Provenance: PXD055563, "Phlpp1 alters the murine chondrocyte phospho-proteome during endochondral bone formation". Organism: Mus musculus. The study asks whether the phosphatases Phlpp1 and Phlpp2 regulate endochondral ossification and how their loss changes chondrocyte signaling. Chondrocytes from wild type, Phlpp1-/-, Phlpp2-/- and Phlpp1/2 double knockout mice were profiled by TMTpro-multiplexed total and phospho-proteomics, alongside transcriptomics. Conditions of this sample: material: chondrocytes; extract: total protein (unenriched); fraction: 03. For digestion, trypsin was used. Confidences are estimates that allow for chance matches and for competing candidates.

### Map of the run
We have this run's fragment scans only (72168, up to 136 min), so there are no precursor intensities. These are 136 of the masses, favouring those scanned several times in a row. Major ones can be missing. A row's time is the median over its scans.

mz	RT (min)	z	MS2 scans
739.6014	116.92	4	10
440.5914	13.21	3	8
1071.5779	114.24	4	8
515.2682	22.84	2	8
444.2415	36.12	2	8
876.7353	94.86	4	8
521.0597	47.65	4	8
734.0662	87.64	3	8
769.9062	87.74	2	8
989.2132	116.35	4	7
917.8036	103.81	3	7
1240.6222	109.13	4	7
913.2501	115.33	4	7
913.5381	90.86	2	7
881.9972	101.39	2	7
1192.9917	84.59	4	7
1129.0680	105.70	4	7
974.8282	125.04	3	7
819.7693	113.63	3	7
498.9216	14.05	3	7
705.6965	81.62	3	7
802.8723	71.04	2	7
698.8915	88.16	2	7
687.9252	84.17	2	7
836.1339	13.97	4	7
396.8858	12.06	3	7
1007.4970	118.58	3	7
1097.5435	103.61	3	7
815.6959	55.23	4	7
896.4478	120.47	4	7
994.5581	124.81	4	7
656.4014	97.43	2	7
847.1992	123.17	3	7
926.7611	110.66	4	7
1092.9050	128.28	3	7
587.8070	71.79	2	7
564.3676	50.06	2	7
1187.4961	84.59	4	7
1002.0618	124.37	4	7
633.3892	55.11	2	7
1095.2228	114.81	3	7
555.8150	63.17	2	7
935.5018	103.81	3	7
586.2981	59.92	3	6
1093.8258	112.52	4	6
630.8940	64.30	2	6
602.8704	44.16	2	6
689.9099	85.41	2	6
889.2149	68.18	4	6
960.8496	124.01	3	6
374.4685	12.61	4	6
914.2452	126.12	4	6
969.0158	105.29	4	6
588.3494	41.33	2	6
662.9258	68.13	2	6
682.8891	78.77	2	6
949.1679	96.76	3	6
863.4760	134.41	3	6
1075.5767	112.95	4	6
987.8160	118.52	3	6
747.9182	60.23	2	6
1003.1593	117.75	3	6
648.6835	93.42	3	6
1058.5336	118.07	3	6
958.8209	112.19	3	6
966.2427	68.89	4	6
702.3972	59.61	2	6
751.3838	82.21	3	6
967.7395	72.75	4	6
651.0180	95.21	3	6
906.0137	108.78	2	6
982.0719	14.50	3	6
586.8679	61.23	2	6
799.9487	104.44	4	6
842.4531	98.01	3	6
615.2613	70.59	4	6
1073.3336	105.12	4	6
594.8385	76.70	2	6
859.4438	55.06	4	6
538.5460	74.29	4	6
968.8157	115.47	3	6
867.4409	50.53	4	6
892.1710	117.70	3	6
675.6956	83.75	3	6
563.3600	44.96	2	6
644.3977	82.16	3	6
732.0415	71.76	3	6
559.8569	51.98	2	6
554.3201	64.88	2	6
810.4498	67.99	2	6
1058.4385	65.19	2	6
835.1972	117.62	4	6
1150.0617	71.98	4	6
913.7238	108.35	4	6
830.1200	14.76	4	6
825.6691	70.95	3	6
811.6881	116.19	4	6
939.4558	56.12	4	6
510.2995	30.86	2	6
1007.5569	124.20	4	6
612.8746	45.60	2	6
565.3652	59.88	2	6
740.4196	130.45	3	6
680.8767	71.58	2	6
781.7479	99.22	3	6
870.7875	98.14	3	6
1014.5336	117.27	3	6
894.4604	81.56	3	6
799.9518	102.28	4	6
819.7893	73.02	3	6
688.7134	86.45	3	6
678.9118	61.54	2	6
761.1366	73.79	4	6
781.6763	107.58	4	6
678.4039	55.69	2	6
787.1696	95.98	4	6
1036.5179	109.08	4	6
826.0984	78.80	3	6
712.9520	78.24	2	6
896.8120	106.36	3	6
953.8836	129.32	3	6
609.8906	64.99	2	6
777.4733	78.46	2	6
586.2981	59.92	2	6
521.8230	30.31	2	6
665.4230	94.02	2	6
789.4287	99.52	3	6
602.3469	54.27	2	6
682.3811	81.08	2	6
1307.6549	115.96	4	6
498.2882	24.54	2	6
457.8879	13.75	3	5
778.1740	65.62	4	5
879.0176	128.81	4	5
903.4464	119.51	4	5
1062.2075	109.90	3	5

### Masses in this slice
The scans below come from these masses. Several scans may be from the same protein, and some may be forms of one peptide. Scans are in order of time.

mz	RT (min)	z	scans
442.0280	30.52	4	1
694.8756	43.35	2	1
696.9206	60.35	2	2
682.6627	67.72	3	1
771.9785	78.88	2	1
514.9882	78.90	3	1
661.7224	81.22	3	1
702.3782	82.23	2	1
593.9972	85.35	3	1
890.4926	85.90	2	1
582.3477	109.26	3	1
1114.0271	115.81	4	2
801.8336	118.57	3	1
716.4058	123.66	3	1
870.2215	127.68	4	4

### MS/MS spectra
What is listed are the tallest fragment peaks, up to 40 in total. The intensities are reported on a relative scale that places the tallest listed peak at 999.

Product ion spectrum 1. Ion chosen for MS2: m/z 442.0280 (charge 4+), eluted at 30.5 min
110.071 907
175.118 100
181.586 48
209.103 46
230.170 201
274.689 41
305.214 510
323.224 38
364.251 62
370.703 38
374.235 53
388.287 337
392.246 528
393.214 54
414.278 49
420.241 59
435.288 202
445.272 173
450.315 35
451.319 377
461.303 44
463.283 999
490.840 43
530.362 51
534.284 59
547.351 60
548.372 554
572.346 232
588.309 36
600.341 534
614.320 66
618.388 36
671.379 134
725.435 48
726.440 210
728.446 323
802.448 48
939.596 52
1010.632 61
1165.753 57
Candidate: [TMTpro]-SAHANK[TMTpro]PK[TMTpro]
Assignment confidence: 0.99
Other contenders: none
Protein: Elongin-A (Eloa, Q8CB77)
Assignments:
- 110.071: immonium H
- 209.103: internal-AH
- 274.689: y2++
- 305.214: whole tag
- 364.251: a1
- 392.246: b1
- 393.214: b5++
- 435.288: a2
- 445.272: b2-H2O
- 451.319: y1
- 463.283: b2
- 490.840: y3++
- 530.362: y2-H2O
- 547.351: internal-NK[TMTpro]
- 548.372: y2
- 572.346: a3
- 600.341: b3
- 618.388: internal-ANK[TMTpro]
- 671.379: b4
- 1165.753: y5

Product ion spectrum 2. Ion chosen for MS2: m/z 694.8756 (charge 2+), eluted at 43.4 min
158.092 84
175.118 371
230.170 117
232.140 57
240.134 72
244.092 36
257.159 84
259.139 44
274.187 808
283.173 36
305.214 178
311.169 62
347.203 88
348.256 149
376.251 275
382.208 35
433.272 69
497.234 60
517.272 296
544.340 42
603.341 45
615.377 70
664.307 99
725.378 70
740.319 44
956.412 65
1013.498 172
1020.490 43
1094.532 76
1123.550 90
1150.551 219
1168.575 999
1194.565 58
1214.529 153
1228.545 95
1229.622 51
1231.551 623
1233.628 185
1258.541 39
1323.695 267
Candidate: [TMTpro]-APAAAADAGDVR
Assignment confidence: 0.99
Other contenders: none
Protein: Uncharacterized protein C1orf198 homolog (Q8C3W1)
Assignments:
- 158.092: y1-NH3
- 175.118: y1
- 240.134: internal-PAA
- 244.092: internal-DAG
- 257.159: y2-NH3
- 274.187: y2
- 305.214: whole tag
- 311.169: internal-PAAA
- 348.256: a1
- 376.251: b1
- 382.208: internal-PAAAA
- 497.234: internal-PAAAAD
- 517.272: y5
- 544.340: b3
- 615.377: b4
- 1013.498: y11

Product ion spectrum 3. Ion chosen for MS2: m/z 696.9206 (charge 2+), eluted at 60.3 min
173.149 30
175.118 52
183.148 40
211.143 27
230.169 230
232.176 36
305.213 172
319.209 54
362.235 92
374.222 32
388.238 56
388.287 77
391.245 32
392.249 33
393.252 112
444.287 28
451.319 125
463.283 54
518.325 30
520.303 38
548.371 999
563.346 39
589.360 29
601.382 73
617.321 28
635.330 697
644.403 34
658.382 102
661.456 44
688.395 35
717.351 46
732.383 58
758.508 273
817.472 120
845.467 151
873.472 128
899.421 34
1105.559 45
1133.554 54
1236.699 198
Candidate: [TMTpro]-GTGDPLPK[TMTpro]
Assignment confidence: 0.99
Other contenders: none
Protein: Elongin-A (Eloa, Q8CB77)
Assignments:
- 183.148: internal-PL-CO
- 211.143: internal-PL
- 305.213: whole tag
- 362.235: b1
- 451.319: y1
- 463.283: b2
- 520.303: b3
- 548.371: y2
- 617.321: b4-H2O
- 635.330: b4
- 661.456: y3
- 732.383: b5
- 758.508: y4
- 817.472: a6
- 845.467: b6

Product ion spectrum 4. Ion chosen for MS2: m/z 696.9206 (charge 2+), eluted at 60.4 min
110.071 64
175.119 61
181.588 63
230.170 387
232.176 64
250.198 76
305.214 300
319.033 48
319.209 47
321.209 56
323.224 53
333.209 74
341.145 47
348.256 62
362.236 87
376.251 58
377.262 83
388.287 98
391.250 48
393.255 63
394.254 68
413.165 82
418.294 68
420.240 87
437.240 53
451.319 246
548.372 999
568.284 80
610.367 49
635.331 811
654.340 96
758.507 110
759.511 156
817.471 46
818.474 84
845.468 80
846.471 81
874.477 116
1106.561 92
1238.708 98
The same precursor as scan 3 and at about the same time. Shared peaks include scan 3's b1, b4, b6, y1, y2 and y4.
Candidate: [TMTpro]-GTGDPLPK[TMTpro]
Assignment confidence: 0.95
Other contenders: none
Protein: Elongin-A (Eloa, Q8CB77)
Assignments:
- 305.214: whole tag
- 362.236: b1
- 451.319: y1
- 548.372: y2
- 635.331: b4
- 758.507: y4
- 817.471: a6
- 845.468: b6
- 846.471: b6 M+1

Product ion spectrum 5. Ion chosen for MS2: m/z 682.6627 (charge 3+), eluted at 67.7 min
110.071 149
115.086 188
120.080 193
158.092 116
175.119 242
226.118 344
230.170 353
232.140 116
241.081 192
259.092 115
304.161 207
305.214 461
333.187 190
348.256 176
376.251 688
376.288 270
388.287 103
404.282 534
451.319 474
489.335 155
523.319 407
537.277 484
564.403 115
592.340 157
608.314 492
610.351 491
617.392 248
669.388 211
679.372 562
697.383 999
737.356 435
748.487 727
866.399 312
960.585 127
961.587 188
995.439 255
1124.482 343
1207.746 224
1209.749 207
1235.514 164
Candidate: [TMTpro]-AFSSPQEEEEAGFTGR
Assignment confidence: 0.99
Other contenders: none
Protein: Elongin-A (Eloa, Q8CB77)
Assignments:
- 120.080: immonium F
- 158.092: y1-NH3
- 175.119: y1
- 226.118: internal-PQ
- 232.140: y2
- 241.081: internal-EE-H2O
- 259.092: internal-EE
- 305.214: whole tag
- 333.187: y3
- 348.256: a1
- 376.251: b1
- 523.319: b2
- 537.277: y5
- 592.340: b3-H2O
- 608.314: y6
- 610.351: b3
- 669.388: a4
- 679.372: b4-H2O
- 697.383: b4
- 737.356: y7
- 866.399: y8
- 995.439: y9
- 1124.482: y10
- 1235.514: y11-NH3

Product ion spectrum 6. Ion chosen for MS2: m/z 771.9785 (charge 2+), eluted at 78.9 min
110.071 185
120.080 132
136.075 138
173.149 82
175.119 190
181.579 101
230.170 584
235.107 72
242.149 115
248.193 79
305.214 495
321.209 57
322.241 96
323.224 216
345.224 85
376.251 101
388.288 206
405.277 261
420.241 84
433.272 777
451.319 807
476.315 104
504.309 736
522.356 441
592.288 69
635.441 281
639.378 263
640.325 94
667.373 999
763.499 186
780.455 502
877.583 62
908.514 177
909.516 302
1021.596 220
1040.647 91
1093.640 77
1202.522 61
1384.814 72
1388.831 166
Candidate: [TMTpro]-QAYIQLAK[TMTpro]
Assignment confidence: 0.99
Other contenders: none
Protein: Transcription factor A, mitochondrial (Tfam, P40630)
Assignments:
- 136.075: immonium Y
- 235.107: internal-AY
- 242.149: internal-IQ
- 305.214: whole tag
- 405.277: a1
- 433.272: b1
- 451.319: y1
- 476.315: a2
- 504.309: b2
- 522.356: y2
- 635.441: y3
- 639.378: a3
- 667.373: b3
- 763.499: y4
- 780.455: b4
- 908.514: b5
- 1021.596: b6

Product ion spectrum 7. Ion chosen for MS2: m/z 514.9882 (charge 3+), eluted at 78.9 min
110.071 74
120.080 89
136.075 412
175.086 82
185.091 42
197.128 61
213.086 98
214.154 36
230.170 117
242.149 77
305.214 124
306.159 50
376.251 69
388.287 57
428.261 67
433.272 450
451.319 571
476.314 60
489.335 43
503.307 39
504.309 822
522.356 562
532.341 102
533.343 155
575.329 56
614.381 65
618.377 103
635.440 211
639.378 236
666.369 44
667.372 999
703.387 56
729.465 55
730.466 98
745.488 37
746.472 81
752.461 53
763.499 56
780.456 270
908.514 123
The same neutral mass as scan 6, in a different charge state and at about the same time. The peaks in common include that scan's b2, b3, b4, b5, y1, y2, y3 and y4.
Candidate: [TMTpro]-QAYIQLAK[TMTpro]
Assignment confidence: 0.99
Other contenders: none
Protein: Transcription factor A, mitochondrial (Tfam, P40630)
Assignments:
- 136.075: immonium Y
- 214.154: internal-IQ-CO
- 242.149: internal-IQ
- 305.214: whole tag
- 433.272: b1
- 451.319: y1
- 476.314: a2
- 504.309: b2
- 522.356: y2
- 635.440: y3
- 639.378: a3
- 667.372: b3
- 745.488: y4-H2O
- 746.472: y4-NH3
- 752.461: a4
- 763.499: y4
- 780.456: b4
- 908.514: b5

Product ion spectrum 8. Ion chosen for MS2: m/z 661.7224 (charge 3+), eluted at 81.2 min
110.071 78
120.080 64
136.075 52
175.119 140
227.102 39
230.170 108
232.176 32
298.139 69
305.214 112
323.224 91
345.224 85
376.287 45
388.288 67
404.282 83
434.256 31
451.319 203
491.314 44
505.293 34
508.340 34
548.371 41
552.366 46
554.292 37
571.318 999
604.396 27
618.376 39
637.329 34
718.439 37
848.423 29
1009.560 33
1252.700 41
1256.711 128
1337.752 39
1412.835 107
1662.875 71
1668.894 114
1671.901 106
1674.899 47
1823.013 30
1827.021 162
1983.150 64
Candidate: [TMTpro]-VSLNFK[TMTpro]DPEAVR
Assignment confidence: 0.99
Other contenders: none
Protein: RNA N(6)-adenosine-methyltransferase METTL16 (Mettl16, Q9CQG2)
Assignments:
- 120.080: immonium F
- 175.119: y1
- 227.102: internal-PE
- 298.139: internal-PEA
- 305.214: whole tag
- 345.224: y3
- 376.287: a1
- 404.282: b1
- 491.314: b2
- 554.292: y5-NH3
- 571.318: y5
- 604.396: b3
- 718.439: b4
- 1412.835: b7
- 1983.150: precursor

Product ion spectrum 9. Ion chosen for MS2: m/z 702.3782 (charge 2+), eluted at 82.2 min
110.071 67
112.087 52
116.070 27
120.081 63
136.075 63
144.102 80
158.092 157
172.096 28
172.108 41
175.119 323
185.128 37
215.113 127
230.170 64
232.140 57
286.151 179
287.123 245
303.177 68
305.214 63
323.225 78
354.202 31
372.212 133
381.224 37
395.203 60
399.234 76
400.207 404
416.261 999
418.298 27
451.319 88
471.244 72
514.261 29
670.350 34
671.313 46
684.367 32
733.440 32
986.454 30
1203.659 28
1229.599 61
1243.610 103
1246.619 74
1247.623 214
Candidate: [TMTpro]-ISVEFEGYR
Assignment confidence: 0.98
Other contenders: none
Protein: tRNA (guanine(27)-N(2))-dimethyltransferase (Trmt1l, A2RSY6)
Assignments:
- 112.087: immonium R-NH3
- 120.081: immonium F
- 136.075: immonium Y
- 158.092: y1-NH3
- 175.119: y1
- 305.214: whole tag
- 395.203: y3
- 418.298: b1
- 671.313: y5
- 733.440: b4
- 986.454: y8

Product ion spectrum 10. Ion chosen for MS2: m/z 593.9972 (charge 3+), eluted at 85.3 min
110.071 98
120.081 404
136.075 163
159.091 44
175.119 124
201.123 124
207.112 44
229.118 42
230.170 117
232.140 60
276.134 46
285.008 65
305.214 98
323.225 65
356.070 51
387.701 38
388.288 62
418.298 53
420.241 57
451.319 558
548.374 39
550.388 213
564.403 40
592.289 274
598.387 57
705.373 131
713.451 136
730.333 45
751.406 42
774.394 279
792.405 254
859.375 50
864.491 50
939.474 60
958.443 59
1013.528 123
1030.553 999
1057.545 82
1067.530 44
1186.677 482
Candidate: [TMTpro]-N[Deamidated]GDLSFQYVK[TMTpro]
Assignment confidence: 0.99
Other contenders: none
Protein: Glucosamine-6-phosphate deaminase 1 (Gnpda1, O88958)
Assignments:
- 120.081: immonium F
- 136.075: immonium Y
- 201.123: internal-LS
- 229.118: internal-DL
- 276.134: internal-FQ
- 305.214: whole tag
- 420.241: b1
- 451.319: y1
- 550.388: y2
- 592.289: b3
- 705.373: b4
- 713.451: y3
- 774.394: b5-H2O
- 792.405: b5
- 939.474: b6
- 1067.530: b7

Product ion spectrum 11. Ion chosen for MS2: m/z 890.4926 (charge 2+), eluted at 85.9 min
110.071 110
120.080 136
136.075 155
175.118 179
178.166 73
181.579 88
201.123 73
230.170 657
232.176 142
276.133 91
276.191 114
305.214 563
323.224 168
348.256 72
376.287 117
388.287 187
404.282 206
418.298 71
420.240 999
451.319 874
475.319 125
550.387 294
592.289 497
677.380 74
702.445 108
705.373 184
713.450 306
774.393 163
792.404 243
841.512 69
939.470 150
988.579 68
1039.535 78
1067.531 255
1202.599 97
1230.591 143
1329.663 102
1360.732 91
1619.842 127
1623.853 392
The same neutral mass as scan 10, in a different charge state. Shared peaks include that scan's b3, b4, b5, b6, b7, y1, y2 and y3.
Candidate: [TMTpro]-N[Deamidated]GDLSFQYVK[TMTpro]
Assignment confidence: 0.99
Other contenders: none
Protein: Glucosamine-6-phosphate deaminase 1 (Gnpda1, O88958)
Assignments:
- 120.080: immonium F
- 136.075: immonium Y
- 201.123: internal-LS
- 276.133: internal-FQ
- 305.214: whole tag
- 420.240: b1
- 451.319: y1
- 550.387: y2
- 592.289: b3
- 677.380: a4
- 705.373: b4
- 713.450: y3
- 774.393: b5-H2O
- 792.404: b5
- 841.512: y4
- 939.470: b6
- 988.579: y5
- 1039.535: a7
- 1067.531: b7
- 1202.599: a8
- 1230.591: b8
- 1329.663: b9
- 1360.732: y9

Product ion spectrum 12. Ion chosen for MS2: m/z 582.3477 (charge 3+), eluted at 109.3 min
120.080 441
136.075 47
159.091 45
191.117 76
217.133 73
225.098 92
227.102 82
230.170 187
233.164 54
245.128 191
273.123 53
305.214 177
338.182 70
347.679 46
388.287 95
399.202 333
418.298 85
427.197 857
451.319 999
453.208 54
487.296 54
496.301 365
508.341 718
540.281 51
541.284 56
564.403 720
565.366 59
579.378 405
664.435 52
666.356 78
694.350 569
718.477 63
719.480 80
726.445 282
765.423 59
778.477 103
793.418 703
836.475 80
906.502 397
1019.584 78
Candidate: SHIDQLVLIFAGK[TMTpro]
Assignment confidence: 0.99
Other contenders: none
Protein: Ubiquilin-1 (Ubqln1, Q8R317)
Assignments:
- 120.080: immonium F
- 225.098: b2
- 305.214: whole tag
- 338.182: b3
- 347.679: b6++
- 451.319: y1
- 453.208: b4
- 508.341: y2
- 579.378: y3
- 666.356: a6
- 694.350: b6
- 726.445: y4
- 765.423: a7
- 793.418: b7
- 906.502: b8
- 1019.584: b9

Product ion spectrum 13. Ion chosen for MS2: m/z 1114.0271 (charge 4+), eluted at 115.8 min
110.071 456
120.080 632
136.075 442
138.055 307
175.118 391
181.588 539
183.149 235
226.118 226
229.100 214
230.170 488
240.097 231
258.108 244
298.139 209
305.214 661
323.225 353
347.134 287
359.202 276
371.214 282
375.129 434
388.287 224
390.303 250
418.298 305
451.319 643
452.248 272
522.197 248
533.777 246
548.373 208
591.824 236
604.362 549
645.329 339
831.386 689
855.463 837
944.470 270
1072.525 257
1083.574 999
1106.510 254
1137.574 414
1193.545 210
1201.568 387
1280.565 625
Candidate: [TMTpro]-M[Oxidation]YTDIQEPMLNAAQEQFGGNPFASLVSSSSSAEGTQPSR
Assignment confidence: 0.90
Other contenders: none
Protein: Ubiquilin-1 (Ubqln1, Q8R317)
Assignments:
- 120.080: immonium F
- 136.075: immonium Y
- 175.118: y1
- 240.097: internal-AEG-H2O
- 258.108: internal-AEG
- 305.214: whole tag
- 359.202: y3
- 452.248: b1
- 645.329: y6
- 831.386: b4
- 944.470: b5
- 1072.525: b6
- 1106.510: y11
- 1137.574: b7-CH4SO
- 1193.545: y12
- 1201.568: b7
- 1280.565: y13

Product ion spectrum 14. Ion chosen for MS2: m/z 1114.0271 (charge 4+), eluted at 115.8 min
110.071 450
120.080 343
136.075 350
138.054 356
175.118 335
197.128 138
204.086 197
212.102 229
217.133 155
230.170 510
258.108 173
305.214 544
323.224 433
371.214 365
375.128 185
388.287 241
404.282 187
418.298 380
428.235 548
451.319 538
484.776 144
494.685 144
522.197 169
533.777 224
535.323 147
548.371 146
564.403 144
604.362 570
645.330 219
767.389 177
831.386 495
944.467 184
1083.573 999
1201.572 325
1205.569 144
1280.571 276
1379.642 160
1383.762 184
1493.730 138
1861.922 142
The same precursor as scan 13 and at about the same time. The peaks in common include scan 13's b4, b5, b7, y1, y6 and y13.
Candidate: [TMTpro]-M[Oxidation]YTDIQEPMLNAAQEQFGGNPFASLVSSSSSAEGTQPSR
Assignment confidence: 0.60
Other contenders: none
Protein: Ubiquilin-1 (Ubqln1, Q8R317), if the peptide is right
Assignments:
- 120.080: immonium F
- 136.075: immonium Y
- 175.118: y1
- 258.108: internal-AEG
- 305.214: whole tag
- 645.330: y6
- 767.389: b4-CH4SO
- 831.386: b4
- 944.467: b5
- 1201.572: b7
- 1280.571: y13
- 1379.642: y14

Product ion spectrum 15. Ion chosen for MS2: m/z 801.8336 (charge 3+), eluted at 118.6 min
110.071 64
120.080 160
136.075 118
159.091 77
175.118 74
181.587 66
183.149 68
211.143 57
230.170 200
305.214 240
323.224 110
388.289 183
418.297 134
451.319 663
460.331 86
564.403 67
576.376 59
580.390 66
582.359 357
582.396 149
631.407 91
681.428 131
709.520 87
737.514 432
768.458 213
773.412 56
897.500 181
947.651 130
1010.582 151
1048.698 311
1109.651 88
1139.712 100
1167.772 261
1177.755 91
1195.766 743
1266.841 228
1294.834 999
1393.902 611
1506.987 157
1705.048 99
Candidate: [TMTpro]-K[TMTpro]PITFVVLESVMK[TMTpro]
Assignment confidence: 0.99
Other contenders: none
Protein: RNA N(6)-adenosine-methyltransferase METTL16 (Mettl16, Q9CQG2)
Assignments:
- 120.080: immonium F
- 183.149: internal-PI-CO
- 211.143: internal-PI
- 305.214: whole tag
- 451.319: y1
- 582.359: y2
- 681.428: y3
- 709.520: a1
- 737.514: b1
- 768.458: y4
- 897.500: y5
- 947.651: b3
- 1010.582: y6
- 1048.698: b4
- 1109.651: y7
- 1167.772: a5
- 1177.755: b5-H2O
- 1195.766: b5
- 1266.841: a6
- 1294.834: b6
- 1393.902: b7
- 1506.987: b8
- 1705.048: b10-H2O

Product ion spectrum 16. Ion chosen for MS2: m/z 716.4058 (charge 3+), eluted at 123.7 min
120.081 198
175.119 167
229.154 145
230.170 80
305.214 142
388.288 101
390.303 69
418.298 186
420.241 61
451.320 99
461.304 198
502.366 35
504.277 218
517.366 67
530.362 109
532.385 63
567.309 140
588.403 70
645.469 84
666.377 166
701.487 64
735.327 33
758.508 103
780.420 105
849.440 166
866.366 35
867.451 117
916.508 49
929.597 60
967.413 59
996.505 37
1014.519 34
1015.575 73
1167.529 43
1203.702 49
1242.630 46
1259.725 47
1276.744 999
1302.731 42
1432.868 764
Candidate: [TMTpro]-DFVNSFIDFPK[TMTpro]PL
Assignment confidence: 0.99
Other contenders: none
Protein: Enoyl-CoA delta isomerase 2 (Eci2, Q9WUR2)
Assignments:
- 120.081: immonium F
- 229.154: y2
- 305.214: whole tag
- 420.241: b1
- 567.309: b2
- 666.377: b3
- 758.508: y4
- 780.420: b4
- 849.440: b5-H2O
- 867.451: b5
- 996.505: b6-H2O
- 1014.519: b6
- 1242.630: b8

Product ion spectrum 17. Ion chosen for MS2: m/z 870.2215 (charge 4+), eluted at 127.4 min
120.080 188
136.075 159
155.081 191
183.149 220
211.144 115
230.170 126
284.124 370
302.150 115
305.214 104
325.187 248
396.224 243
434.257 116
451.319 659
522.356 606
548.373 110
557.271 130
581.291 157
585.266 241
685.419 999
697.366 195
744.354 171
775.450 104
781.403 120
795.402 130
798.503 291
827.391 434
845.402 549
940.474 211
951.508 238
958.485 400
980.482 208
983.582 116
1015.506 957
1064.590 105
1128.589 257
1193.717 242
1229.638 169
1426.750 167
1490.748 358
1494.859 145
Candidate: [TMTpro]-EM[Oxidation]YTLGITNFPIPGEPGFPLNAIYAK[TMTpro]
Assignment confidence: 0.99
Other contenders: none
Protein: Actin-related protein 2/3 complex subunit 3 (Arpc3, Q9JM76)
Assignments:
- 120.080: immonium F
- 136.075: immonium Y
- 155.081: internal-PG
- 183.149: internal-PI-CO
- 211.144: internal-PI
- 284.124: internal-PGE
- 302.150: internal-PGF
- 305.214: whole tag
- 325.187: internal-PLN
- 396.224: internal-PLNA
- 434.257: b1
- 451.319: y1
- 522.356: y2
- 581.291: b2
- 585.266: internal-PGEPGF
- 685.419: y3
- 744.354: b3
- 781.403: b4-CH4SO
- 798.503: y4
- 827.391: b4-H2O
- 845.402: b4
- 940.474: b5-H2O
- 951.508: b6-CH4SO
- 958.485: b5
- 983.582: y6
- 1015.506: b6
- 1064.590: b7-CH4SO
- 1128.589: b7
- 1193.717: y8
- 1229.638: b8
- 1426.750: b10-CH4SO
- 1490.748: b10
- 1494.859: y11

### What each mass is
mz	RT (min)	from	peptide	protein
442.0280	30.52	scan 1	[TMTpro]-SAHANK[TMTpro]PK[TMTpro]	Eloa
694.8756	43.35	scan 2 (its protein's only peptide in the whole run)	[TMTpro]-APAAAADAGDVR	Uncharacterized protein C1orf198 homolog (Q8C3W1) (rests on one peptide)
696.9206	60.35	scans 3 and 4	[TMTpro]-GTGDPLPK[TMTpro]	Eloa
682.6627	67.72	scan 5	[TMTpro]-AFSSPQEEEEAGFTGR	Eloa
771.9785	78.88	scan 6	[TMTpro]-QAYIQLAK[TMTpro]	Tfam
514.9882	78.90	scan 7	[TMTpro]-QAYIQLAK[TMTpro]	Tfam
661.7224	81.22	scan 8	[TMTpro]-VSLNFK[TMTpro]DPEAVR	Mettl16
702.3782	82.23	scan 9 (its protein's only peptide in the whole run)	[TMTpro]-ISVEFEGYR	Trmt1l (rests on one peptide)
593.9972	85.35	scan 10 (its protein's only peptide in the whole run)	[TMTpro]-N[Deamidated]GDLSFQYVK[TMTpro]	Gnpda1 (rests on one peptide)
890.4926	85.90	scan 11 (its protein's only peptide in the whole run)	[TMTpro]-N[Deamidated]GDLSFQYVK[TMTpro]	Gnpda1 (rests on one peptide)
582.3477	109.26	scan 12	SHIDQLVLIFAGK[TMTpro]	Ubqln1
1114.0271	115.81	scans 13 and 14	[TMTpro]-M[Oxidation]YTDIQEPMLNAAQEQFGGNPFASLVSSSSSAEGTQPSR	Ubqln1
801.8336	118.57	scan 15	[TMTpro]-K[TMTpro]PITFVVLESVMK[TMTpro]	Mettl16
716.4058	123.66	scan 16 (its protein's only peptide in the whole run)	[TMTpro]-DFVNSFIDFPK[TMTpro]PL	Eci2 (rests on one peptide)
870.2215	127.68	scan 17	[TMTpro]-EM[Oxidation]YTLGITNFPIPGEPGFPLNAIYAK[TMTpro]	Arpc3

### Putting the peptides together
- Scans 1, 3, 4 and 5: 3 peptides of Elongin-A (Eloa, Q8CB77). These scans cover residues 348-355, 512-527 and 649-656 of its 773 residues.
- Scans 8 and 15: 2 peptides of RNA N(6)-adenosine-methyltransferase METTL16 (Mettl16, Q9CQG2). These scans cover residues 42-53 and 310-322 of its 553 residues.
- Scans 12 and 13: 2 peptides of Ubiquilin-1 (Ubqln1, Q8R317). These scans cover residues 62-74 and 266-304 of its 582 residues. Scan 14 may belong here too.